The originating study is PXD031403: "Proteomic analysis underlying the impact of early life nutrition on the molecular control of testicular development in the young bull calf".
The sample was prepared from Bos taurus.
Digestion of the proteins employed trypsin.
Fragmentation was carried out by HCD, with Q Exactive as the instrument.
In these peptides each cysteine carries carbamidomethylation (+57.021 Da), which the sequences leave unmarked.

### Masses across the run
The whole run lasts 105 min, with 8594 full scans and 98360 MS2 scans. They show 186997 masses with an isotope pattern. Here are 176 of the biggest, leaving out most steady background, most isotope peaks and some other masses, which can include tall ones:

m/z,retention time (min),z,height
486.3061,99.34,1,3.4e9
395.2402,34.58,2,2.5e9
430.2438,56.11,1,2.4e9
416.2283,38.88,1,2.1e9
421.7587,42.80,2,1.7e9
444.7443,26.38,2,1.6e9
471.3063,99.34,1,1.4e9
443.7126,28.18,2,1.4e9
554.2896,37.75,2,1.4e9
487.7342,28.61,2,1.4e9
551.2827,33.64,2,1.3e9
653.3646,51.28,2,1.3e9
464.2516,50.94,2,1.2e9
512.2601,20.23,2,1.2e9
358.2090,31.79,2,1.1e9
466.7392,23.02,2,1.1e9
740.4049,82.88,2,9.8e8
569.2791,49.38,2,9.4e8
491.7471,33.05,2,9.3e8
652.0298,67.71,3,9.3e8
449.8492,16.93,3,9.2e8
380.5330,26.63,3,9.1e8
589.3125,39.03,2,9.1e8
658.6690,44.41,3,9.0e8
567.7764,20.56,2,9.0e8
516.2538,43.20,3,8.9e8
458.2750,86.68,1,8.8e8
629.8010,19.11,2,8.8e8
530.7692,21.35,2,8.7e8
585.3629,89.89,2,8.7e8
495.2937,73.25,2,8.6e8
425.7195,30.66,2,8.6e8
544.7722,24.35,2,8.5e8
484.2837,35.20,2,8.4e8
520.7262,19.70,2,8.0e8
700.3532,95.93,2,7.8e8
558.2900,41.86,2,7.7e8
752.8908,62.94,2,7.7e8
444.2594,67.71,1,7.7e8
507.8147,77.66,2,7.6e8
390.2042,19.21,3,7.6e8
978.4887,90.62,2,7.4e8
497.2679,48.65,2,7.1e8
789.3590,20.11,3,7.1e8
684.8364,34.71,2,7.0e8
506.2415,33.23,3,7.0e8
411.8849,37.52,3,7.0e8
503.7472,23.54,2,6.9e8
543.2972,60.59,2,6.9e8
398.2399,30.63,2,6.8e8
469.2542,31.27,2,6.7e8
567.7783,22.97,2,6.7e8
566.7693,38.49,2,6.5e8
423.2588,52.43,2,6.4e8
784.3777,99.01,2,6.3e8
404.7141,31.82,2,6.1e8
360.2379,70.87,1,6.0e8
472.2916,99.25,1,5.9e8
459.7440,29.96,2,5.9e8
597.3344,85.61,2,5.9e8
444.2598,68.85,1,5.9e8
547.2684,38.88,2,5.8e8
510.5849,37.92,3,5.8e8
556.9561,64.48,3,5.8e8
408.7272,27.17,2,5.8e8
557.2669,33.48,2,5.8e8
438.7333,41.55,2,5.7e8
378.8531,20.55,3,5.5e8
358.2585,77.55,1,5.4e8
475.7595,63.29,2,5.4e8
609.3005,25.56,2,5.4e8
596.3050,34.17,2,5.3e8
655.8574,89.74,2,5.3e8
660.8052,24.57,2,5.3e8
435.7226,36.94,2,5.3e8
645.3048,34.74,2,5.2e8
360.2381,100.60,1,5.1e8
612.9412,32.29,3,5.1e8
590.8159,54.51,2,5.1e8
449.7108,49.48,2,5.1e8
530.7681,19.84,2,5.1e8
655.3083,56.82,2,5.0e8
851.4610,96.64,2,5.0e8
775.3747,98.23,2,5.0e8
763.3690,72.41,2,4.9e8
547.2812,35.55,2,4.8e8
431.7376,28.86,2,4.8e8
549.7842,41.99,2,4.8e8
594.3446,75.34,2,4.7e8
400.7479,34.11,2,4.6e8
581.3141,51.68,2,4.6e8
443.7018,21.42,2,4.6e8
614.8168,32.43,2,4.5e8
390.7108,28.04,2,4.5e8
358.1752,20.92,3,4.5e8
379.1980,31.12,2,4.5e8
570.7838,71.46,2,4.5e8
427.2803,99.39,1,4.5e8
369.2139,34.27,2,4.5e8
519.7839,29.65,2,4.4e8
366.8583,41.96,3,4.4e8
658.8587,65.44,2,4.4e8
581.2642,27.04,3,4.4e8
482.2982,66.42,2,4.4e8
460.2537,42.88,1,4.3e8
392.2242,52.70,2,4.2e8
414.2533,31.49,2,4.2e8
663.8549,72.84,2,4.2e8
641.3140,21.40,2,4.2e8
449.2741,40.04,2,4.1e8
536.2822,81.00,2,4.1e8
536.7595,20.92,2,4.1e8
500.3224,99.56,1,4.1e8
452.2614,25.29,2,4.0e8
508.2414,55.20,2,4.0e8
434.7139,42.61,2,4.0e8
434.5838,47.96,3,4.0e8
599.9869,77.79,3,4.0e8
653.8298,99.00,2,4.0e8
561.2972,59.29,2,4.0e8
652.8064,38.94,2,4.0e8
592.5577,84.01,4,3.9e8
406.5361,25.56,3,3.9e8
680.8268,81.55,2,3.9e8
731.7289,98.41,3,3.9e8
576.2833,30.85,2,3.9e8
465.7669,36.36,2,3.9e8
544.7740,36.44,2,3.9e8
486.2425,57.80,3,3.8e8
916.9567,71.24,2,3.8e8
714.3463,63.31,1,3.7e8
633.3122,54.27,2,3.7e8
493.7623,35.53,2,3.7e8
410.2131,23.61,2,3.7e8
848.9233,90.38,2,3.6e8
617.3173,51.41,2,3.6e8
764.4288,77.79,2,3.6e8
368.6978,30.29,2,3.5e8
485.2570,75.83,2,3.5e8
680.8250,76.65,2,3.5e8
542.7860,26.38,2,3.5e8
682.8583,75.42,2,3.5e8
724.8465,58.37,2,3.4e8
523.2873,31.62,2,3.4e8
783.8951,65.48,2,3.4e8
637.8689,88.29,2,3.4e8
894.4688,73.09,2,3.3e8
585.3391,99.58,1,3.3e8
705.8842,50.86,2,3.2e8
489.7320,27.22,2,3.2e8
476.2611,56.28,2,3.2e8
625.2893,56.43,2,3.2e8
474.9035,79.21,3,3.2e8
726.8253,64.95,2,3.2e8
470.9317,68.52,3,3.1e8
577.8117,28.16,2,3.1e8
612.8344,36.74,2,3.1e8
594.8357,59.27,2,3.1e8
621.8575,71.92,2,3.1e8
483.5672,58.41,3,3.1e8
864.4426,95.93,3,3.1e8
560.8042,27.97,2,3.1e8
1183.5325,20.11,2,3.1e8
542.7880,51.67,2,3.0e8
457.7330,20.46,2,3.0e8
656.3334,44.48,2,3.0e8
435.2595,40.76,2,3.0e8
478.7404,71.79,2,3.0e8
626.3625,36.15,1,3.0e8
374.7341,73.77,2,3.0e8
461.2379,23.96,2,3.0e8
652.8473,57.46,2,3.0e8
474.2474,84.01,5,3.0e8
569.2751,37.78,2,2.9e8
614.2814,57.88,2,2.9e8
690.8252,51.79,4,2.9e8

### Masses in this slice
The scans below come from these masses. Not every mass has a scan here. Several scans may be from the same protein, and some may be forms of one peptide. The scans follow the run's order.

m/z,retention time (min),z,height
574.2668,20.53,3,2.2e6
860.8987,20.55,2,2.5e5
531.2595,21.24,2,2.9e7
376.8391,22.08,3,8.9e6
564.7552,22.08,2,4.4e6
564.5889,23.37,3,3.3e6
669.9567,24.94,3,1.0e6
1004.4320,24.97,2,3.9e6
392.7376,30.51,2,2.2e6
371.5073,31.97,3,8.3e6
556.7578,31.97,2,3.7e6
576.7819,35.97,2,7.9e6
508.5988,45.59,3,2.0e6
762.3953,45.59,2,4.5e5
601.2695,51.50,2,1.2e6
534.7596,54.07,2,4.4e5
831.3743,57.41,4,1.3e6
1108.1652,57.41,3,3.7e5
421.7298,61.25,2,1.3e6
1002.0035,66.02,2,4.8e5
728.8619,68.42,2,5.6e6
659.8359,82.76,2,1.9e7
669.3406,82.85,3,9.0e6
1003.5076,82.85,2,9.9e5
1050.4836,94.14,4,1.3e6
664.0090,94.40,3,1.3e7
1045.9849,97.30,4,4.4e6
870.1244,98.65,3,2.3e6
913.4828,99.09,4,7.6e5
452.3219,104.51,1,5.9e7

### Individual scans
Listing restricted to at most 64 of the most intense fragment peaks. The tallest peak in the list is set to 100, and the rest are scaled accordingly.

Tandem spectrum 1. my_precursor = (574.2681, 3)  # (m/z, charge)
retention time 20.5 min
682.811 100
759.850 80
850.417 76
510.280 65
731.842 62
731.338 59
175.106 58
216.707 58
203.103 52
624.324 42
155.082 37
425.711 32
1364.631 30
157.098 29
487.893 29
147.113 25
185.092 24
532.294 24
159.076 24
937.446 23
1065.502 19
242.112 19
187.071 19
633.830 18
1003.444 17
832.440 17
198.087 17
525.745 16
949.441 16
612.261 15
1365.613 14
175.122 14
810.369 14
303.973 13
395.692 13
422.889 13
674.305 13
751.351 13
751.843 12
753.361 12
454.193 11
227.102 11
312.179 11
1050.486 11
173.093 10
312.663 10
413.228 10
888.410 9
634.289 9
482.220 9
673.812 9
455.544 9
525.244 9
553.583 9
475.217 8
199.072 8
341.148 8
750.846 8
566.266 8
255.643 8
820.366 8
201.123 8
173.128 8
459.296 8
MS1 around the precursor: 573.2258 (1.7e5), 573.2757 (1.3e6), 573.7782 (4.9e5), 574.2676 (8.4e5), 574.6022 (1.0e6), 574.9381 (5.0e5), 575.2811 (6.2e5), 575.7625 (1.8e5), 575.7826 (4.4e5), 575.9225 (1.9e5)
Rank 1: TTGPPSDQSPENPTHR
Confidence in the match: 99%
Other contenders: none close
Source protein: Membrane-associated progesterone receptor component 1 (CYB5D2, E1BLU0)
Fragment annotation: 682.811 [y12 2+] | 759.850 [y14 2+] | 850.417 [y7] | 510.280 [y4] | 731.842 [y13 2+ 13C] | 731.338 [y13 2+] | 175.106 [a2] | 203.103 [b2] | 624.324 [y5] | 155.082 [internal GP] | 425.711 [y7 2+] | 1364.631 [y12] | 487.893 [y13 3+] | 185.092 [b2-H2O] | 159.076 [internal TG] | 937.446 [y8] | 1065.502 [y9] | 242.112 [b3-H2O] | 612.261 [internal PPSDQS] | 175.122 [y1] | 810.369 [y15 2+] | 674.305 [y12-NH3 2+] | 751.351 [y14-H2O 2+ 13C] | 753.361 [y6] | 227.102 [internal PE] | 312.179 [y2] | 312.663 [y5 2+] | 413.228 [y3] | 634.289 [y11 2+] | 673.812 [y12-H2O 2+] | 341.148 [internal PEN] | 750.846 [y14-H2O 2+] | 255.643 [y4 2+]

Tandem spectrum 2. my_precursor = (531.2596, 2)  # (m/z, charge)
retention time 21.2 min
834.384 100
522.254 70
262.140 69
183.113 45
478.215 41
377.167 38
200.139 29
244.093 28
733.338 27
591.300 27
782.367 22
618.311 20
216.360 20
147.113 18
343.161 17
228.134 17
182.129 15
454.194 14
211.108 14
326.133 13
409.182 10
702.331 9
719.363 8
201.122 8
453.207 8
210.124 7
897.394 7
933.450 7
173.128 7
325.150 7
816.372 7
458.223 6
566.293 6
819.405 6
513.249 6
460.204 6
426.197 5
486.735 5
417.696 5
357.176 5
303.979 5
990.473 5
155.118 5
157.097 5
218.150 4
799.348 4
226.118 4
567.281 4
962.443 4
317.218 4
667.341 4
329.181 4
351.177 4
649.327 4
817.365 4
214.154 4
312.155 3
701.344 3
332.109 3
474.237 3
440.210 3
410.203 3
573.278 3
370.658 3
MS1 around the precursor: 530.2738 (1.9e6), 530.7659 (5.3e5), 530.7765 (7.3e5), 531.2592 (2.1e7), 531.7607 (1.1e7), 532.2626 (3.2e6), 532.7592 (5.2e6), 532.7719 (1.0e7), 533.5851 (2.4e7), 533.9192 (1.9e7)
Rank 1: AGVTDGDEVAK
Confidence in the match: 99%
Other contenders: none close
Source protein: Adenosine 5'-monophosphoramidase HINT2 (HINT2, Q8SQ21)
Fragment annotation: 834.384 [y8] | 522.254 [parent-H2O 2+] | 200.139 [a3] | 733.338 [y7] | 618.311 [y6] | 147.113 [y1] | 228.134 [b3] | 409.182 [y8-NH3 2+] | 201.122 [y2-NH3] | 210.124 [b3-H2O] | 897.394 [b10-H2O] | 933.450 [y9] | 816.372 [y8-H2O] | 458.223 [y9-H2O 2+] | 426.197 [b5-H2O] | 486.735 [y10-H2O 2+] | 417.696 [y8 2+] | 990.473 [y10] | 157.097 [internal GV] | 218.150 [y2] | 317.218 [y3] | 329.181 [b4] | 817.365 [y8-NH3]

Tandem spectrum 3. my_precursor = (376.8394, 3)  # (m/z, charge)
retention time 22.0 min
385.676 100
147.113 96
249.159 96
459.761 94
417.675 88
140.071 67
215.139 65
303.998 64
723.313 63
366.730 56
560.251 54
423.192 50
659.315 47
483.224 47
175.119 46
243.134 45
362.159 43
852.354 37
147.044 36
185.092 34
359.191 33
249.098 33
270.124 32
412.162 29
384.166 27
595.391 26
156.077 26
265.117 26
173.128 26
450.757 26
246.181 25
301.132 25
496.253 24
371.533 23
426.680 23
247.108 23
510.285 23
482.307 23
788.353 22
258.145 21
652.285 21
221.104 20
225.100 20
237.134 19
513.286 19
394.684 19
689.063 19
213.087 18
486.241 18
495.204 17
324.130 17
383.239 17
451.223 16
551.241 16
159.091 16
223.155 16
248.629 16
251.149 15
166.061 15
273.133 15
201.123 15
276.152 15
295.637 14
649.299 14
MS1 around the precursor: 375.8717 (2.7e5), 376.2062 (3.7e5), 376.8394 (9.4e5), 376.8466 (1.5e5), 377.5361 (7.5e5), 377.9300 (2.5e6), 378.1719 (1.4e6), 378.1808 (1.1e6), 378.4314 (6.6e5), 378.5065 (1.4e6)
Rank 1: YIEYHM[Oxidation]EK
Confidence in the match: 99%
Other contenders: none close
Source protein: Arsenite methyltransferase (AS3MT, Q58DQ0)
Fragment annotation: 147.113 [y1] | 249.159 [a2] | 417.675 [y6-H2O 2+] | 723.313 [y5] | 560.251 [y4] | 423.192 [y3] | 659.315 [y5-CH4SO] | 483.224 [y7 2+] | 362.159 [y5 2+] | 852.354 [y6] | 359.191 [y3-CH4SO] | 496.253 [y4-CH4SO] | 426.680 [y6 2+] | 788.353 [y6-CH4SO] | 258.145 [y2-H2O] | 394.684 [y6-CH4SO 2+] | 451.223 [y7-CH4SO 2+] | 276.152 [y2]

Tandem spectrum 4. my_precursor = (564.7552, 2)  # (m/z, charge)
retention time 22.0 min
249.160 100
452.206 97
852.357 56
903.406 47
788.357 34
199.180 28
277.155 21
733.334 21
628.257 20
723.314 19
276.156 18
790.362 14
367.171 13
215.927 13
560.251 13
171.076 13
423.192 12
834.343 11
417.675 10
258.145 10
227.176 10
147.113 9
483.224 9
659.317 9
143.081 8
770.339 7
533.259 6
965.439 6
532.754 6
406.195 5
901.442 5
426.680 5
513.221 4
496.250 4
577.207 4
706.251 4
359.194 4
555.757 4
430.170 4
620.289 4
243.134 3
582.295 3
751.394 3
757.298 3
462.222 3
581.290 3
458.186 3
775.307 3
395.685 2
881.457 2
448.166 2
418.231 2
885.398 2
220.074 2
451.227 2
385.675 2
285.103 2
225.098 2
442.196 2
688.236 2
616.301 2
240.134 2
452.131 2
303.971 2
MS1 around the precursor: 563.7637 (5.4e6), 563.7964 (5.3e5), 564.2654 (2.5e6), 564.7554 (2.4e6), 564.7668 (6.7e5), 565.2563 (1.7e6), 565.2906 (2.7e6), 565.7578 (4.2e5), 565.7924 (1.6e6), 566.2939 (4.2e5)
Same neutral mass as scan 3, in a different charge state and at about the same time. The peaks in common include that scan's y1, y2, y3, y4, y5, y6, y6 2+ and y7 2+.
Rank 1: YIEYHM[Oxidation]EK
Confidence in the match: 99%
Other contenders: none close
Source protein: Arsenite methyltransferase (AS3MT, Q58DQ0)
Fragment annotation: 249.160 [a2] | 852.357 [y6] | 788.357 [y6-CH4SO] | 277.155 [b2] | 723.314 [y5] | 276.156 [y2] | 560.251 [y4] | 423.192 [y3] | 834.343 [y6-H2O] | 417.675 [y6-H2O 2+] | 258.145 [y2-H2O] | 147.113 [y1] | 483.224 [y7 2+] | 659.317 [y5-CH4SO] | 533.259 [parent-CH4SO 2+ 13C] | 965.439 [y7] | 532.754 [parent-CH4SO 2+] | 406.195 [b3] | 901.442 [y7-CH4SO] | 426.680 [y6 2+] | 496.250 [y4-CH4SO] | 577.207 [internal EYHM[Oxidation]] | 359.194 [y3-CH4SO] | 430.170 [internal EYH] | 243.134 [internal IE] | 448.166 [internal YHM[Oxidation]] | 451.227 [y7-CH4SO 2+] | 285.103 [internal HM[Oxidation]]

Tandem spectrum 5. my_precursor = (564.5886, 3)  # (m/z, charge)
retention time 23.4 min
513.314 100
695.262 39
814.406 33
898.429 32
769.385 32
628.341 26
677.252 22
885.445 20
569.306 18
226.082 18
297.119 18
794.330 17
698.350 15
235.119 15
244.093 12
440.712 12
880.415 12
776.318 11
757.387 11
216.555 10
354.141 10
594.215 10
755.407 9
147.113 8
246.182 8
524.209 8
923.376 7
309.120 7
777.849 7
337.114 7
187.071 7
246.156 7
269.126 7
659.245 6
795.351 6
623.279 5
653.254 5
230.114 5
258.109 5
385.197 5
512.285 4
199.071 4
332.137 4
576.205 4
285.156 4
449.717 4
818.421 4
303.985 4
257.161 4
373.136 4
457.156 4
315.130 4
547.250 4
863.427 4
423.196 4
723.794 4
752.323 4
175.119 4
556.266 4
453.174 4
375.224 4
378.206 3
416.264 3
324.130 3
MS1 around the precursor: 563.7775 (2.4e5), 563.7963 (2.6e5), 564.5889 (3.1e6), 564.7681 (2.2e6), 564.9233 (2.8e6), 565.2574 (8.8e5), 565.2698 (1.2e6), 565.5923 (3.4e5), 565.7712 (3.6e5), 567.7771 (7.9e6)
Rank 1: HPDEDTVEAEGHEVK
Confidence in the match: 99%
Other contenders: none close
Source protein: Protein phosphatase 4 regulatory subunit 2 (PPP4R2, F1N3Z8)
Fragment annotation: 695.262 [b6] | 898.429 [y8] | 769.385 [y7] | 677.252 [b6-H2O] | 569.306 [y5] | 794.330 [b7] | 698.350 [y6] | 235.119 [b2] | 440.712 [y8-H2O 2+] | 880.415 [y8-H2O] | 776.318 [b7-H2O] | 594.215 [b5] | 147.113 [y1] | 246.182 [y2] | 923.376 [b8] | 777.849 [y14 2+] | 187.071 [internal EG] | 258.109 [internal AEG] | 385.197 [y7 2+] | 512.285 [y4] | 332.137 [b3-H2O] | 576.205 [b5-H2O] | 285.156 [y5 2+] | 449.717 [y8 2+] | 457.156 [internal PDED] | 423.196 [internal GHEV] | 723.794 [b13 2+] | 453.174 [internal EGHE] | 375.224 [y3] | 324.130 [internal EGH]

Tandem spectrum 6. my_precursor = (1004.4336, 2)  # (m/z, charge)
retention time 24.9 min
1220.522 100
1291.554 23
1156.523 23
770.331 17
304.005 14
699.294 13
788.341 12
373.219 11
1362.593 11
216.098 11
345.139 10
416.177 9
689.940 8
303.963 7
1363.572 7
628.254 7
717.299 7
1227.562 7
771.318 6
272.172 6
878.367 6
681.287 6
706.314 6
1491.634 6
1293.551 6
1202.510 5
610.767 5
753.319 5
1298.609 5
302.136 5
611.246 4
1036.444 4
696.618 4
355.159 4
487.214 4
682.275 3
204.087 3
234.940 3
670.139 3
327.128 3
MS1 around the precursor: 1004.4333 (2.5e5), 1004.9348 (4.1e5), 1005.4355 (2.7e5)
Rank 1: SQEATEAAPSSAGDM[Oxidation]ADTPR
Confidence in the match: 99%
Other contenders: none close
Source protein: Septin 9 (SEPTIN9, A0A3Q1MB56)
Fragment annotation: 1220.522 [y12] | 1291.554 [y13] | 1156.523 [y12-CH4SO] | 770.331 [b8-H2O] | 699.294 [b7-H2O] | 788.341 [b8] | 373.219 [y3] | 1362.593 [y14] | 216.098 [b2] | 345.139 [b3] | 416.177 [b4] | 628.254 [b6-H2O] | 717.299 [b7] | 1227.562 [y13-CH4SO] | 771.318 [b8-NH3] | 272.172 [y2] | 878.367 [y8] | 706.314 [y6] | 1491.634 [y15] | 1202.510 [y12-H2O] | 610.767 [y12 2+] | 302.136 [internal EAT] | 1036.444 [y10] | 327.128 [b3-H2O]

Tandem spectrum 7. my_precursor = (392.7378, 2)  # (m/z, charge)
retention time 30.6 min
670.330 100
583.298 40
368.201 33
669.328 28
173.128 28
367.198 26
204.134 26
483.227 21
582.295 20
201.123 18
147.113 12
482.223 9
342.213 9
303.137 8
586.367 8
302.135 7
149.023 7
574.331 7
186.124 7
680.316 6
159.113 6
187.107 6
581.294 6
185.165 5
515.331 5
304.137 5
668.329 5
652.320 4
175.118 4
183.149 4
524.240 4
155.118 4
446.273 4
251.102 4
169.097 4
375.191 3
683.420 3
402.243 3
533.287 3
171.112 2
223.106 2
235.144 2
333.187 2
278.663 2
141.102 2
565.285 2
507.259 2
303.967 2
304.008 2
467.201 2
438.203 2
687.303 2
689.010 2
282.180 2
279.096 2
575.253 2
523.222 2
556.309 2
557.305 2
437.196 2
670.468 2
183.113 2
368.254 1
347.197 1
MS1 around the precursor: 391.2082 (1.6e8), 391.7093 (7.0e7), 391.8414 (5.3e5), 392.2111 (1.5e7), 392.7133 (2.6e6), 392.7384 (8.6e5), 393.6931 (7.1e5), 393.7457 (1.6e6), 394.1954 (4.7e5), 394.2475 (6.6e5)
Rank 1: TPAVIQR
Confidence in the match: 80%
Other contenders: PTALGGLR, 5%
Source protein: Ral guanine nucleotide dissociation stimulator like 1 (RGL1, F1N644), if the peptide is right
Fragment annotation for the first candidate: 342.213 [y6 2+] | 586.367 [y5] | 515.331 [y4] | 175.118 [y1] | 683.420 [y6] | 171.112 [a2]

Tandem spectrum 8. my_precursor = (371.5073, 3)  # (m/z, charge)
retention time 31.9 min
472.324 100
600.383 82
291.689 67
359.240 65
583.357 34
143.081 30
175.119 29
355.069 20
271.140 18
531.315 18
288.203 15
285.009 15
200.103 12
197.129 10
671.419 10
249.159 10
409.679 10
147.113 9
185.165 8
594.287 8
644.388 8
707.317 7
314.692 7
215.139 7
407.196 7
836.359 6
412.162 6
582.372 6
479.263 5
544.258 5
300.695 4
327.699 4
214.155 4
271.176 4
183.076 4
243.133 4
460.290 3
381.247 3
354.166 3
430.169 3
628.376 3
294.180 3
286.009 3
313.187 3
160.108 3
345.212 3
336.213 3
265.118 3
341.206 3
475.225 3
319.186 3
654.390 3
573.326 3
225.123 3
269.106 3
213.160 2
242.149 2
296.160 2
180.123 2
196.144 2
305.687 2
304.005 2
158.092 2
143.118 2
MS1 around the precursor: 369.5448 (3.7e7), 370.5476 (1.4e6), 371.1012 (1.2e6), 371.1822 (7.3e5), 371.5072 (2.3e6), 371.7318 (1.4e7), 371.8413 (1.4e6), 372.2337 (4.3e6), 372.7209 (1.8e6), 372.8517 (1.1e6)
Compared with scan 4, this peptide measures about 16.00 Da lighter. Recurring here: that scan's y1. Moved by the same mass, divided by the ion's charge: scan 4's y3 to 407.196, y4 to 544.258, y5 to 707.317, y6 to 836.359, y7 2+ to 475.225.
Rank 1: YIEYHMEK
Confidence in the match: 90%
Other contenders: none close
Source protein: Arsenite methyltransferase (AS3MT, Q58DQ0)
Fragment annotation: 249.159 [a2] | 409.679 [y6-H2O 2+] | 147.113 [y1] | 707.317 [y5] | 407.196 [y3] | 836.359 [y6] | 544.258 [y4] | 354.166 [y5 2+] | 475.225 [y7 2+]

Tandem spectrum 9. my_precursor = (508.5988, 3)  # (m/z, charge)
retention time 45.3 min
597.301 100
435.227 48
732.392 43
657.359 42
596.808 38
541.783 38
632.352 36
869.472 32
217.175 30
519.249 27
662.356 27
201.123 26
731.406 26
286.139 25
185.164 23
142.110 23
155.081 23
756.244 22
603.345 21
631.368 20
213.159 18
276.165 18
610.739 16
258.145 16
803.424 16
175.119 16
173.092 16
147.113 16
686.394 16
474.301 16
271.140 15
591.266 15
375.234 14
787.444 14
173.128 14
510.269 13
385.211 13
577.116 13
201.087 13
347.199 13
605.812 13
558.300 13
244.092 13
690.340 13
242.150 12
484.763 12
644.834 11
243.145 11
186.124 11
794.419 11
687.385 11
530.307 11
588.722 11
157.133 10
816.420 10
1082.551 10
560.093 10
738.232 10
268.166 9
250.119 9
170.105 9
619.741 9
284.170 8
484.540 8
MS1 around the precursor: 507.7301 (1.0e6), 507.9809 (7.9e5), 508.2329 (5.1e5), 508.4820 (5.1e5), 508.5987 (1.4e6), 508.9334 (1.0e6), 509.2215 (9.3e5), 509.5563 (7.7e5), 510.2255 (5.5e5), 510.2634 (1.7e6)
Rank 1: EALQNVHEEVSLR
Confidence in the match: 99%
Other contenders: none close
Source protein: Arsenite methyltransferase (AS3MT, Q58DQ0)
Fragment annotation: 597.301 [y10-NH3 2+] | 435.227 [y7 2+] | 732.392 [y6] | 596.808 [y10-H2O 2+] | 541.783 [y9 2+] | 662.356 [y11 2+] | 603.345 [y5] | 175.119 [y1] | 173.092 [a2] | 474.301 [y4] | 375.234 [y3] | 201.087 [b2] | 605.812 [y10 2+] | 484.763 [y8 2+] | 1082.551 [y9]

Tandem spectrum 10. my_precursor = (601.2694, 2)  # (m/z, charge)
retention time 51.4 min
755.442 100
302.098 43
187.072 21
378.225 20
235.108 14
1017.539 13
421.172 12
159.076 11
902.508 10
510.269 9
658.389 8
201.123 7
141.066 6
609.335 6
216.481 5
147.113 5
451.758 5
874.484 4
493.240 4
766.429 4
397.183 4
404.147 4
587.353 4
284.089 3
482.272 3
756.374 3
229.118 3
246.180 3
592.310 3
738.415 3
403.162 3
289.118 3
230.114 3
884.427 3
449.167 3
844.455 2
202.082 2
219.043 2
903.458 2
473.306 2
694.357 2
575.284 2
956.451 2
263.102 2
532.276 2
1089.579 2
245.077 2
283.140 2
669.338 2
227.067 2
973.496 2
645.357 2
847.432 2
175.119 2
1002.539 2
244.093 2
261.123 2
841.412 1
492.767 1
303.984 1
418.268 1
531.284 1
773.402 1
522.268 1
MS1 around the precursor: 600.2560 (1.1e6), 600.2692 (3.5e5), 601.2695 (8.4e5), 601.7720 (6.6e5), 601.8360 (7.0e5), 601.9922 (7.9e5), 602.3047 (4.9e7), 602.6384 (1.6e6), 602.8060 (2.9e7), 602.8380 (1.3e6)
Rank 1: MNDFYIQDR
Confidence in the match: 90%
Other contenders: none close
Source protein: Anoctamin (ANO6, A0AAA9TAV4)
Fragment annotation: 694.357 [y5] | 956.451 [y7] | 175.119 [y1] | 841.412 [y6] | 531.284 [y4]
Apparently also in the isolation window: DLEAQIEAANK [z=2] - 147.113 [y1] | 229.118 [b2] | 532.276 [y5] | 645.357 [y6] | 844.455 [y8] | 973.496 [y9]

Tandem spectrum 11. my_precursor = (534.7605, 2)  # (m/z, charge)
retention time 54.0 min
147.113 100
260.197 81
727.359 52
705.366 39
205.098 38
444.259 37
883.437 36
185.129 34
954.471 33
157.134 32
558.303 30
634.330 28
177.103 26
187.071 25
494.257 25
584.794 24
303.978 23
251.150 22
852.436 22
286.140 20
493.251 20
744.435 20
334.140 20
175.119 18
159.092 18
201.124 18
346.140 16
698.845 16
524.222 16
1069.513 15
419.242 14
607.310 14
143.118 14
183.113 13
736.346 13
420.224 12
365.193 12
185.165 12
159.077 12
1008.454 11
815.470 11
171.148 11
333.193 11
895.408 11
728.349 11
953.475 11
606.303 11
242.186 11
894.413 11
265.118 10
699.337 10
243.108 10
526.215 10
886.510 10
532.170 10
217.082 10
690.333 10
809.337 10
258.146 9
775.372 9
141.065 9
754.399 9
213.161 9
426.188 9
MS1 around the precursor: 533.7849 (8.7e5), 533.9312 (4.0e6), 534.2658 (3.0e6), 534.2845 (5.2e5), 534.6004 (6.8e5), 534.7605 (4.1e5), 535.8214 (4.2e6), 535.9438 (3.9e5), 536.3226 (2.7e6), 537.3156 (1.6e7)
Rank 1: DTFFNPATR
Confidence in the match: 99%
Other contenders: none close
Source protein: Anoctamin (ANO6, A0AAA9TAV4)
Fragment annotation: 705.366 [y6] | 444.259 [y4] | 558.303 [y5] | 852.436 [y7] | 175.119 [y1] | 346.140 [b3-H2O] | 953.475 [y8] | 894.413 [b8] | 217.082 [b2]

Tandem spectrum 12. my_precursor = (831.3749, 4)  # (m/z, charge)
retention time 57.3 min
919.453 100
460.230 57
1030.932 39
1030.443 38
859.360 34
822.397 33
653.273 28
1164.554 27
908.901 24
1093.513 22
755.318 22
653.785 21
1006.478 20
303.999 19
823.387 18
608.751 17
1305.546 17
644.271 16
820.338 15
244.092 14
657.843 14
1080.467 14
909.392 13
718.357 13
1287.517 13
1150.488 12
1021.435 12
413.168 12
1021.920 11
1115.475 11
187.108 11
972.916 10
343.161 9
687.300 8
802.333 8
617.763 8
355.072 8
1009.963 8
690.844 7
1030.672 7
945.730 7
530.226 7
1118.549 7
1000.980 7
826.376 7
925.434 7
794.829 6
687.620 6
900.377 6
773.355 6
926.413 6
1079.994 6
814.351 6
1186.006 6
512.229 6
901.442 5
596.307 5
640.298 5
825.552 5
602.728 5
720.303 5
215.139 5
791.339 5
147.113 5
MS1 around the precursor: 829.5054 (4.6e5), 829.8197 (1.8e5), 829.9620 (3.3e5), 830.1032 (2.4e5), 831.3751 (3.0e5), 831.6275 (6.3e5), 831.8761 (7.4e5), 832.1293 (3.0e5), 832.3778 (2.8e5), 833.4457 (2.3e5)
Rank 1: EFHHGPDPTDTAPGEEVQDVASSPPESSFQK
Confidence in the match: 99%
Other contenders: none close
Source protein: Endoplasmic reticulum resident protein 44 (ERP44, Q3T0L2)
Fragment annotation: 919.453 [y8] | 460.230 [y8 2+] | 1030.443 [b19 2+] | 859.360 [b16 2+] | 822.397 [y7] | 653.273 [b12 2+] | 1164.554 [y11] | 908.901 [b17 2+] | 1093.513 [y10] | 1006.478 [y9] | 608.751 [b11-H2O 2+] | 1305.546 [b12] | 644.271 [b12-H2O 2+] | 820.338 [b7] | 244.092 [internal QD] | 1287.517 [b12-H2O] | 1150.488 [b22-NH3 2+] | 1021.435 [b19-H2O 2+] | 413.168 [internal PGEE] | 1021.920 [b19-NH3 2+] | 1115.475 [b21 2+] | 972.916 [b18 2+] | 343.161 [internal VQD] | 687.300 [b19 3+] | 802.333 [b7-H2O] | 617.763 [b11 2+] | 530.226 [b15 3+] | 794.829 [b15 2+] | 901.442 [y8-H2O] | 596.307 [y5] | 640.298 [internal PGEEVQ] | 720.303 [b20 3+] | 147.113 [y1]

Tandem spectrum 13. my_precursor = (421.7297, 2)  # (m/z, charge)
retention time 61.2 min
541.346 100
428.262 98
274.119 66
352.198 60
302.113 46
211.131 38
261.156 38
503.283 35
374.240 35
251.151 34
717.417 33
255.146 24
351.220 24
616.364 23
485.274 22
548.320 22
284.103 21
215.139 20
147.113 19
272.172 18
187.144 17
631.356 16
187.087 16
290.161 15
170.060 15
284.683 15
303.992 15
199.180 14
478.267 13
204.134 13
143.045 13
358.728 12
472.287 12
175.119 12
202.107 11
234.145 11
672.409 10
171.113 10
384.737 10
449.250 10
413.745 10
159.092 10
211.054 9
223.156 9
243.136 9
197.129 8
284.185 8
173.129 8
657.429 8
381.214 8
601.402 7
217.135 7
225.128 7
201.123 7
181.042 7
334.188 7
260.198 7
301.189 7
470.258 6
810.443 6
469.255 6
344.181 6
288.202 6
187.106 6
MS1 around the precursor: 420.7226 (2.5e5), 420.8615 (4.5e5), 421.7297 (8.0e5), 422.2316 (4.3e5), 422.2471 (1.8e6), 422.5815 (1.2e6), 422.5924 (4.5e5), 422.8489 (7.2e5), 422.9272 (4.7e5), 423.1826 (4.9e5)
Rank 1: DWIGVPR
Confidence in the match: 90%
Other contenders: none close
Source protein: Membrane-associated progesterone receptor component 1 (CYB5D2, E1BLU0)
Fragment annotation: 541.346 [y5] | 428.262 [y4] | 274.119 [a2] | 302.113 [b2] | 255.146 [y2-NH3] | 284.103 [b2-H2O] | 272.172 [y2] | 175.119 [y1] | 159.092 [immonium W]

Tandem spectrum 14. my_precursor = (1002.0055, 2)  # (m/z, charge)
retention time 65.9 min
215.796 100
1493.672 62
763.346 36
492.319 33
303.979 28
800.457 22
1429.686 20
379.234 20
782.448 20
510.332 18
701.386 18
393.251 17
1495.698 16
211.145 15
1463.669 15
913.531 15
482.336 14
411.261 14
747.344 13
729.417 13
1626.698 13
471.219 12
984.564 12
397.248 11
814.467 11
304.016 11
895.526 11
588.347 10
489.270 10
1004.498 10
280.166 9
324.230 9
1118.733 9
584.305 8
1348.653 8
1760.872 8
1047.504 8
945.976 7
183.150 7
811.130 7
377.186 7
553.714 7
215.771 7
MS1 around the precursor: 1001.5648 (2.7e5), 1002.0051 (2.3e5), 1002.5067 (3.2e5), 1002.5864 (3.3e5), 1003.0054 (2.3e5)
Rank 1: IPLSVPM[Oxidation]TTNGLPESTDSK
Confidence in the match: 90%
Other contenders: none close
Source protein: Protein phosphatase 4 regulatory subunit 2 (PPP4R2, F1N3Z8)
Fragment annotation: 1493.672 [y14] | 763.346 [y7] | 492.319 [b5-H2O] | 1429.686 [y14-CH4SO] | 510.332 [b5] | 393.251 [b4-H2O] | 211.145 [b2] | 482.336 [a5] | 411.261 [b4] | 747.344 [y14 2+] | 397.248 [internal PLSV] | 324.230 [b3] | 1047.504 [y10] | 183.150 [a2]

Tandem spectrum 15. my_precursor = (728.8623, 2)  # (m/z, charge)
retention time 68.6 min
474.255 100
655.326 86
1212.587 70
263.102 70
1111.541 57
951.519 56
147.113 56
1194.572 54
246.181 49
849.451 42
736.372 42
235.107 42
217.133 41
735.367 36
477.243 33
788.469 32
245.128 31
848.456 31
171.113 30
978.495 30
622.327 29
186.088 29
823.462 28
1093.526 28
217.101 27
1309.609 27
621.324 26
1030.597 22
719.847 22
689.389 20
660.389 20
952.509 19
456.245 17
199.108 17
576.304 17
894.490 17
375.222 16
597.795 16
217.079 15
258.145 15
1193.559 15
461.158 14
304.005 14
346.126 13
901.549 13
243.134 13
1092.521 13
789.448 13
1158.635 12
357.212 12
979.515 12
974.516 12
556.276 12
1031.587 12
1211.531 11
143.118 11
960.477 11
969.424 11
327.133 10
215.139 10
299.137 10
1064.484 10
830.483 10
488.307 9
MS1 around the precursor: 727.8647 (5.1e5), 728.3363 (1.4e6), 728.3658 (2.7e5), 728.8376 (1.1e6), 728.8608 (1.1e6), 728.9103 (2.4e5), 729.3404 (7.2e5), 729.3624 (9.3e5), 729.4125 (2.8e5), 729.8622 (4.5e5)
Rank 1: FPTCGAYTALEVK
Confidence in the match: 99%
Other contenders: none close
Source protein: Arsenite methyltransferase (AS3MT, Q58DQ0)
Fragment annotation: 655.326 [y12 2+] | 1212.587 [y11] | 1111.541 [y10] | 951.519 [y9] | 147.113 [y1] | 1194.572 [y11-H2O] | 246.181 [y2] | 235.107 [internal AY] | 217.133 [a2] | 245.128 [b2] | 171.113 [internal PT-CO] | 823.462 [y7] | 1093.526 [y10-H2O] | 719.847 [parent-H2O 2+] | 660.389 [y6] | 199.108 [internal PT] | 894.490 [y8] | 375.222 [y3] | 597.795 [y11-H2O 2+] | 243.134 [internal LE] | 357.212 [y3-H2O] | 556.276 [y10 2+] | 1211.531 [b11] | 969.424 [b9] | 215.139 [internal LE-CO] | 1064.484 [b10-H2O] | 488.307 [y4]
Apparently also in the isolation window: FDTDELNFPTEK [z=2] - 263.102 [b2] | 474.255 [y4] | 621.324 [y5] | 735.367 [y6] | 848.456 [y7] | 1092.521 [y9] | 1193.559 [y10]

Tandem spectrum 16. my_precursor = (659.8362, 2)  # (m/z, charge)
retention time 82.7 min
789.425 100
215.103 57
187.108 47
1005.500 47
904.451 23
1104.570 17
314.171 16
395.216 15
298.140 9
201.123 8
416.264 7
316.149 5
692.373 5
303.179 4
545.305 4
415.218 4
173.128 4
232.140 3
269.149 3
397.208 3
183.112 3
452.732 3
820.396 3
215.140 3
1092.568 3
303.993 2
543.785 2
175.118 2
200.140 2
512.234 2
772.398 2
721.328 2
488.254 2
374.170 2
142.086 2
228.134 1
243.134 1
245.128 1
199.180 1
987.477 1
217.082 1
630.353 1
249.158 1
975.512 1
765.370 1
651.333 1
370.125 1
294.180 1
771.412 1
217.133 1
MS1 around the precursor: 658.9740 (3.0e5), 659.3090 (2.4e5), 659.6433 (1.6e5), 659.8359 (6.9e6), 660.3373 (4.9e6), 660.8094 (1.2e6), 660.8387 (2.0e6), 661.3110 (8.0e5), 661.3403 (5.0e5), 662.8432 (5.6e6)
Rank 1: DVVTDPFELAGR
Confidence in the match: 99%
Other contenders: none close
Source protein: Arsenite methyltransferase (AS3MT, Q58DQ0)
Fragment annotation: 789.425 [y7] | 215.103 [b2] | 187.108 [a2] | 1005.500 [y9] | 904.451 [y8] | 1104.570 [y10] | 314.171 [b3] | 395.216 [y7 2+] | 298.140 [internal VTD-H2O] | 201.123 [internal VT] | 416.264 [y4] | 316.149 [internal VTD] | 692.373 [y6] | 303.179 [y3] | 545.305 [y5] | 415.218 [b4] | 173.128 [internal VT-CO] | 232.140 [y2] | 397.208 [b4-H2O] | 183.112 [internal VT-H2O] | 452.732 [y8 2+] | 215.140 [internal EL-CO] | 543.785 [y10-H2O 2+] | 175.118 [y1] | 512.234 [b5-H2O] | 772.398 [y7-NH3] | 374.170 [internal PFE] | 243.134 [internal EL] | 245.128 [internal PF] | 217.082 [internal TD] | 771.412 [y7-H2O] | 217.133 [internal PF-CO]

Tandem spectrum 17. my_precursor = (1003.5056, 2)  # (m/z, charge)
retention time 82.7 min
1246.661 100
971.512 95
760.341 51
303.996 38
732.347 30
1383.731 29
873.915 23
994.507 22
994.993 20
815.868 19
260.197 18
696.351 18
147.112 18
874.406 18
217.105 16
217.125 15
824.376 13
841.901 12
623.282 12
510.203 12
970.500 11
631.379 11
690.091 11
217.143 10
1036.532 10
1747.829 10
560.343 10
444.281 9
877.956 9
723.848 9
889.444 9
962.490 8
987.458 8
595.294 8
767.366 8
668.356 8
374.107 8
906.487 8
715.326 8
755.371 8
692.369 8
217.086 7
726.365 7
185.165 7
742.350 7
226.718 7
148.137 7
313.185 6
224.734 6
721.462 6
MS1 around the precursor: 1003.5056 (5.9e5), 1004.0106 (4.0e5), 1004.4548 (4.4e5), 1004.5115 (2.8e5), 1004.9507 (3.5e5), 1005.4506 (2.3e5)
Rank 1: FSQM[Oxidation]LHPIFEEASNVIK
Confidence in the match: 99%
Other contenders: none close
Source protein: Endoplasmic reticulum resident protein 44 (ERP44, Q3T0L2)
Fragment annotation: 1246.661 [y11] | 971.512 [parent-CH4SO 2+] | 760.341 [b6] | 732.347 [a6] | 1383.731 [y12] | 873.915 [b15 2+] | 994.507 [parent-H2O 2+] | 994.993 [parent-NH3 2+] | 815.868 [b14-NH3 2+] | 260.197 [y2] | 696.351 [b6-CH4SO] | 147.112 [y1] | 824.376 [b14 2+] | 623.282 [b5] | 510.203 [b4] | 970.500 [b8] | 631.379 [y6] | 1036.532 [y9] | 560.343 [y5] | 877.956 [y15-NH3 2+] | 723.848 [b12 2+] | 595.294 [a5] | 767.366 [b13 2+] | 906.487 [b8-CH4SO] | 715.326 [b12-NH3 2+] | 692.369 [y12 2+]

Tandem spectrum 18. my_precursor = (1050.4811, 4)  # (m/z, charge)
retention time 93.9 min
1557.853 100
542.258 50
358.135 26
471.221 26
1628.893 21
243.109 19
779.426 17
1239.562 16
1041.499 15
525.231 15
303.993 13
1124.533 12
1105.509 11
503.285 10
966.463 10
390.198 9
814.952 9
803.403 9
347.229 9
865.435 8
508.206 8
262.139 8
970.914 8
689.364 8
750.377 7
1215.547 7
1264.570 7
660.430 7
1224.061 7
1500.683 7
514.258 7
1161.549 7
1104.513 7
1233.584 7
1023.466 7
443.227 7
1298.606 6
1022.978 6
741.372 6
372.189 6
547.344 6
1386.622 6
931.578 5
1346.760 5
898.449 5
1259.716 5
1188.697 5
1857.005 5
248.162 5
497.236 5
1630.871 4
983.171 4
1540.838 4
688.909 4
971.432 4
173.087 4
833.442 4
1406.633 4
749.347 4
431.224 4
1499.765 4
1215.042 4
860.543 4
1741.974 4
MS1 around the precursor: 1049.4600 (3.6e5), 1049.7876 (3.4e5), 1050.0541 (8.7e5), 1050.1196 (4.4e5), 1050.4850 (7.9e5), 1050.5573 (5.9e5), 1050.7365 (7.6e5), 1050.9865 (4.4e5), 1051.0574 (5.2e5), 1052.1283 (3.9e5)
Rank 1: YSGDNIVYKPP[Oxidation]GHSAPDMVYLGSMTNFDGTYNWIQDK at M+2
Confidence in the match: 60%
Other contenders: YSGDNIVYKPPGHSAPDM[Oxidation]VYLGSMTNFDGTYNWIQDK at M+2, 15%
Source protein: Endoplasmic reticulum resident protein 44 (ERP44, Q3T0L2), if the peptide is right
Fragment annotation for the first candidate: 1239.562 [y10] | 1124.533 [y9] | 503.285 [y4] | 966.463 [y7] | 390.198 [y3] | 803.403 [y6] | 262.139 [y2] | 689.364 [y5] | 1224.061 [b23-H2O 2+] | 1500.683 [y12] | 1104.513 [b20 2+] | 1233.584 [b11-NH3] | 1023.466 [b9-NH3] | 1298.606 [b24 2+] | 1022.978 [b19 2+] | 372.189 [y3-H2O] | 1386.622 [y11] | 749.347 [b7]

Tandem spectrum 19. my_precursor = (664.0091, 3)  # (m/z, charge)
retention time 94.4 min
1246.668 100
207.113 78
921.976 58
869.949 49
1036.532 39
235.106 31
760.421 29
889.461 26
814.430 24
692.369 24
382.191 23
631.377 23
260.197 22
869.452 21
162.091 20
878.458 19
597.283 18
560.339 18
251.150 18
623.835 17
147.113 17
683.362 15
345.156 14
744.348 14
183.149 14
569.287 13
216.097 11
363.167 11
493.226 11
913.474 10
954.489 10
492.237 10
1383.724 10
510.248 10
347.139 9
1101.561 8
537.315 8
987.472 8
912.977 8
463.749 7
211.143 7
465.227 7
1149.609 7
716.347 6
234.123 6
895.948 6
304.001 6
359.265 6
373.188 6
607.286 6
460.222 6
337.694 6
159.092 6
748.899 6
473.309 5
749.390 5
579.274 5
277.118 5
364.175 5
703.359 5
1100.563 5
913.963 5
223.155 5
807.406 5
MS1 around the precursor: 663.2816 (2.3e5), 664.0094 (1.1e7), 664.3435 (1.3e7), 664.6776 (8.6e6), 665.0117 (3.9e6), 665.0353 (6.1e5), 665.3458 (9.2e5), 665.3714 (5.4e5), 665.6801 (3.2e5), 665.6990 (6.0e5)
Relative to scan 17, the neutral mass is about 15.99 Da lighter. Recurring here: that scan's y1, y2, y5, y6, y9, y11, y12 and y12 2+. Shifted by that mass: scan 17's b5 to 607.286, b6 to 744.348, b8 to 954.489.
Rank 1: FSQMLHPIFEEASNVIK
Confidence in the match: 99%
Other contenders: none close
Source protein: Endoplasmic reticulum resident protein 44 (ERP44, Q3T0L2)
Fragment annotation: 1246.668 [y11] | 207.113 [a2] | 921.976 [y16 2+] | 869.949 [y15-NH3 2+] | 1036.532 [y9] | 235.106 [b2] | 760.421 [y7] | 889.461 [y8] | 814.430 [y14 2+] | 692.369 [y12 2+] | 382.191 [internal MLH] | 631.377 [y6] | 260.197 [y2] | 869.452 [y15-H2O 2+] | 878.458 [y15 2+] | 560.339 [y5] | 251.150 [internal LH] | 623.835 [y11 2+] | 147.113 [y1] | 683.362 [y12-H2O 2+] | 345.156 [b3-H2O] | 744.348 [b6] | 183.149 [internal PI-CO] | 216.097 [internal SQ] | 363.167 [b3] | 913.474 [y16-H2O 2+ 13C] | 954.489 [b8] | 1383.724 [y12] | 510.248 [internal QMLH] | 347.139 [internal SQM] | 1101.561 [b9] | 912.977 [y16-H2O 2+] | 211.143 [internal PI] | 1149.609 [y10] | 359.265 [y3] | 373.188 [internal QML] | 607.286 [b5] | 460.222 [internal SQML] | 473.309 [y4] | 277.118 [internal FE] | 223.155 [internal LH-CO]

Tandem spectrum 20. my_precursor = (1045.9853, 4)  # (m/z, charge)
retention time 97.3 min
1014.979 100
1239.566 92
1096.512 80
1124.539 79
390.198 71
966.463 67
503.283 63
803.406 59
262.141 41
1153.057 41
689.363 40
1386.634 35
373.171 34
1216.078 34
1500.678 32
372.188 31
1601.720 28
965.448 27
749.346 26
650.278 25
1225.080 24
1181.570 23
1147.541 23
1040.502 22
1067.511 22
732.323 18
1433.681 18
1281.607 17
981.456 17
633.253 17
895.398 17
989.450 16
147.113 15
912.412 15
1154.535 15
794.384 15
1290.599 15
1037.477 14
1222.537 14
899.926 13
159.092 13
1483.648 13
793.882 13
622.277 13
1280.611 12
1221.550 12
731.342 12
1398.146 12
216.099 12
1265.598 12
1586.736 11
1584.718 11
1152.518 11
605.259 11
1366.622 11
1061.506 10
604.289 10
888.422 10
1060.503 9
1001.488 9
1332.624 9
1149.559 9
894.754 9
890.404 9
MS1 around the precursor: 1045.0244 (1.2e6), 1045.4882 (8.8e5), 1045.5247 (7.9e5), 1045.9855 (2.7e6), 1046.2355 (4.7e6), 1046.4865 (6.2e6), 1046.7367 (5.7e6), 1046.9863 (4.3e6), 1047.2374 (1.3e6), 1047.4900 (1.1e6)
Rank 1: YSGDNIVYKPPGHSAPDMVYLGSMTNFDGTYNWIQDK
Confidence in the match: 99%
Other contenders: none close
Source protein: Endoplasmic reticulum resident protein 44 (ERP44, Q3T0L2)
Fragment annotation: 1014.979 [b19 2+] | 1239.566 [y10] | 1096.512 [b20 2+] | 1124.539 [y9] | 390.198 [y3] | 966.463 [y7] | 503.283 [y4] | 803.406 [y6] | 262.141 [y2] | 1153.057 [b21 2+] | 689.363 [y5] | 1386.634 [y11] | 373.171 [y3-NH3] | 1216.078 [b23-H2O 2+] | 1500.678 [y12] | 372.188 [y3-H2O] | 1601.720 [y13] | 965.448 [b18 2+] | 749.346 [b7] | 650.278 [b6] | 1225.080 [b23 2+] | 1181.570 [b22 2+] | 1040.502 [b9] | 1067.511 [y8] | 732.323 [b7-NH3] | 1281.607 [b24-H2O 2+] | 981.456 [b27 3+] | 633.253 [b6-NH3] | 147.113 [y1] | 912.412 [b8] | 794.384 [b15 2+ 13C] | 1290.599 [b24 2+] | 1222.537 [y10-NH3] | 899.926 [b17 2+] | 159.092 [immonium W] | 1483.648 [y12-NH3] | 793.882 [b15 2+] | 1221.550 [y10-H2O] | 731.342 [b20 3+] | 1398.146 [b26 2+] | 216.099 [internal TN]

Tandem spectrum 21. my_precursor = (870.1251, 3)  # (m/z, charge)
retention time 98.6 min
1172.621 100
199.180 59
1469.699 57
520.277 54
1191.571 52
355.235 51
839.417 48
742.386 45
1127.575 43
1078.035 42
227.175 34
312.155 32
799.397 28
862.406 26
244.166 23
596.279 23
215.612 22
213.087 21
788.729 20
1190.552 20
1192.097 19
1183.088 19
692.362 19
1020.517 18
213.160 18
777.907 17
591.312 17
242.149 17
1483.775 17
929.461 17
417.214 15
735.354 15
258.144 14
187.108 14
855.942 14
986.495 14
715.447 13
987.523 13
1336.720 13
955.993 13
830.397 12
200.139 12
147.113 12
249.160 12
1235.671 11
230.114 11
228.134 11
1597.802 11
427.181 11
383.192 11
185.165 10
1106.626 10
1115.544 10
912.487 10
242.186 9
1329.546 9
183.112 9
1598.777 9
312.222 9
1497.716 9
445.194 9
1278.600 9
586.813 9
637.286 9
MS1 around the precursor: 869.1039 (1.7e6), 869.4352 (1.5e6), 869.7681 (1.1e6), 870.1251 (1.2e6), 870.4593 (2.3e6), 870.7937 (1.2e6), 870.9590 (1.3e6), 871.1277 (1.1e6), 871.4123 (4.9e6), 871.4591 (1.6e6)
Rank 1: LLQVDESIIKPEQEFFTAPFEK
Confidence in the match: 99%
Other contenders: none close
Source protein: Anoctamin (ANO6, A0AAA9TAV4)
Fragment annotation: 199.180 [a2] | 1469.699 [y12] | 520.277 [y4] | 355.235 [b3] | 839.417 [y7] | 1127.575 [y19 2+] | 1078.035 [y18 2+] | 227.175 [b2] | 799.397 [y13 2+] | 1183.088 [y20-NH3 2+] | 692.362 [y6] | 1020.517 [y17 2+] | 591.312 [y5] | 242.149 [internal LQ] | 417.214 [internal FTAP] | 735.354 [y12 2+] | 258.144 [y2-H2O] | 855.942 [y14 2+] | 986.495 [y8] | 955.993 [y16 2+] | 200.139 [internal QV-CO] | 147.113 [y1] | 228.134 [internal QV] | 1597.802 [y13] | 1115.544 [y9] | 912.487 [y15 2+] | 242.186 [internal IK] | 445.194 [internal DESI]
Apparently also in the isolation window: M[Oxidation]PCTEDYLSLILNR [z=2] - 715.447 [y6] | 1106.626 [y9] | 1235.671 [y10] | 1336.720 [y11]

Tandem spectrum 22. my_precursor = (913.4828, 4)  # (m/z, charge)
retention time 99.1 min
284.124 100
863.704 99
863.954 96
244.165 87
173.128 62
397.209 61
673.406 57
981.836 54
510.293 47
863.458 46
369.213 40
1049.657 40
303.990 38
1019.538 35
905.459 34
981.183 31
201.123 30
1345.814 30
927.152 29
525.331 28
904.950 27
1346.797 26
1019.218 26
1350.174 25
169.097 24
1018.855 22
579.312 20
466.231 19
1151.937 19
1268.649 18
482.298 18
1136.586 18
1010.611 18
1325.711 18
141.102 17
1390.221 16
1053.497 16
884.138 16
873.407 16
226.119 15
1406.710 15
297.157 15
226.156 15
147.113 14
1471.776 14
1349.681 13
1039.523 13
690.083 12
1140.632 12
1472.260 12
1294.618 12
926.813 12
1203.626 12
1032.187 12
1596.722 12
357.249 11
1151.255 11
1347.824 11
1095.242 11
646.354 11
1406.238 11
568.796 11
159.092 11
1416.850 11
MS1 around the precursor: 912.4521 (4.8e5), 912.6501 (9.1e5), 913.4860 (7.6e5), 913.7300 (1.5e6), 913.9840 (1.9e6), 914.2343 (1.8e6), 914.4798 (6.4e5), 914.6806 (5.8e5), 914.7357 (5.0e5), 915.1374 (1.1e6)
Rank 1: SLPADILYEDQQCLAFRDVAPQAPVHFLVIPK
Confidence in the match: 90%
Other contenders: none close
Source protein: Adenosine 5'-monophosphoramidase HINT2 (HINT2, Q8SQ21)
Fragment annotation: 284.124 [internal PAD] | 863.704 [y30 4+ 13C] | 863.954 [y30 4+ 13C2] | 244.165 [y2] | 173.128 [a2] | 397.209 [internal LPAD] | 673.406 [y12 2+] | 510.293 [internal PADIL] | 863.458 [y30 4+] | 369.213 [b4] | 1049.657 [y9] | 981.183 [y25 3+] | 201.123 [b2] | 1345.814 [y12] | 927.152 [y24 3+ 13C] | 525.331 [y9 2+] | 1350.174 [b24 2+] | 1018.855 [y26 3+] | 579.312 [b6-H2O] | 466.231 [b5-H2O] | 1136.586 [b30 3+] | 297.157 [internal APQ] | 226.156 [y2-H2O] | 147.113 [y1] | 926.813 [y24 3+] | 357.249 [y3] | 1416.850 [y13]

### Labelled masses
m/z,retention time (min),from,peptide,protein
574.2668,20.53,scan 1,TTGPPSDQSPENPTHR,CYB5D2
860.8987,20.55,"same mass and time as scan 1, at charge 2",TTGPPSDQSPENPTHR,CYB5D2
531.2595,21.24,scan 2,AGVTDGDEVAK,HINT2
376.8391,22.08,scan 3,YIEYHM[Oxidation]EK,AS3MT
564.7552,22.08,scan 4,YIEYHM[Oxidation]EK,AS3MT
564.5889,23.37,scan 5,HPDEDTVEAEGHEVK,PPP4R2
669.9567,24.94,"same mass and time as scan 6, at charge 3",SQEATEAAPSSAGDM[Oxidation]ADTPR,SEPTIN9
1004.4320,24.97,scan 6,SQEATEAAPSSAGDM[Oxidation]ADTPR,SEPTIN9
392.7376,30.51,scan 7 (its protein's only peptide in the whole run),TPAVIQR (uncertain),"RGL1, if the peptide is right (rests on one peptide)"
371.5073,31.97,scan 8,YIEYHMEK,AS3MT
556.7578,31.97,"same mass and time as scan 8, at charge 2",YIEYHMEK,AS3MT
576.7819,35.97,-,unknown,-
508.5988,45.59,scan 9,EALQNVHEEVSLR,AS3MT
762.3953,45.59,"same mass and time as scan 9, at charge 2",EALQNVHEEVSLR,AS3MT
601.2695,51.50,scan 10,MNDFYIQDR,ANO6
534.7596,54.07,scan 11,DTFFNPATR,ANO6
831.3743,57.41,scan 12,EFHHGPDPTDTAPGEEVQDVASSPPESSFQK,ERP44
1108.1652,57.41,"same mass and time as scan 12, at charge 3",EFHHGPDPTDTAPGEEVQDVASSPPESSFQK,ERP44
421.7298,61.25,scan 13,DWIGVPR,CYB5D2
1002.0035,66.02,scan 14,IPLSVPM[Oxidation]TTNGLPESTDSK,PPP4R2
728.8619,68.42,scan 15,FPTCGAYTALEVK,AS3MT
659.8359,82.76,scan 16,DVVTDPFELAGR,AS3MT
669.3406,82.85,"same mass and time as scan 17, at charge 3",FSQM[Oxidation]LHPIFEEASNVIK,ERP44
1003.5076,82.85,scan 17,FSQM[Oxidation]LHPIFEEASNVIK,ERP44
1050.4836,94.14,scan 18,YSGDNIVYKPP[Oxidation]GHSAPDMVYLGSMTNFDGTYNWIQDK at M+2 (uncertain),"ERP44, if the peptide is right"
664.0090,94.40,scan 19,FSQMLHPIFEEASNVIK,ERP44
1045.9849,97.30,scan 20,YSGDNIVYKPPGHSAPDMVYLGSMTNFDGTYNWIQDK,ERP44
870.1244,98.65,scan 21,LLQVDESIIKPEQEFFTAPFEK,ANO6
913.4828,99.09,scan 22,SLPADILYEDQQCLAFRDVAPQAPVHFLVIPK,HINT2
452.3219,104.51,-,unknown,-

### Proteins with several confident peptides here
- Scans 1 and 13: 2 peptides of Membrane-associated progesterone receptor component 1 (CYB5D2, E1BLU0). These scans cover residues 199-205 and 221-236 of its 263 residues.
- Scans 2 and 22: 2 peptides of Adenosine 5'-monophosphoramidase HINT2 (HINT2, Q8SQ21). These scans cover residues 32-42 and 63-94 of its 163 residues.
- Scans 3, 4, 8, 9, 15 and 16: 4 peptides of Arsenite methyltransferase (AS3MT, Q58DQ0). These scans cover residues 45-57, 114-121 and 328-352 of its 374 residues.
- Scans 5 and 14: 2 peptides of Protein phosphatase 4 regulatory subunit 2 (PPP4R2, F1N3Z8). These scans cover residues 217-235 and 265-279 of its 447 residues.
- Scans 10, 11 and 21: 3 peptides of Anoctamin (ANO6, A0AAA9TAV4). These scans cover residues 188-209 and 212-229 of its 931 residues.
- Scans 12, 17, 19 and 20: 3 peptides of Endoplasmic reticulum resident protein 44 (ERP44, Q3T0L2). These scans cover residues 60-76, 204-240 and 359-389 of its 406 residues. Scan 18 may belong here too.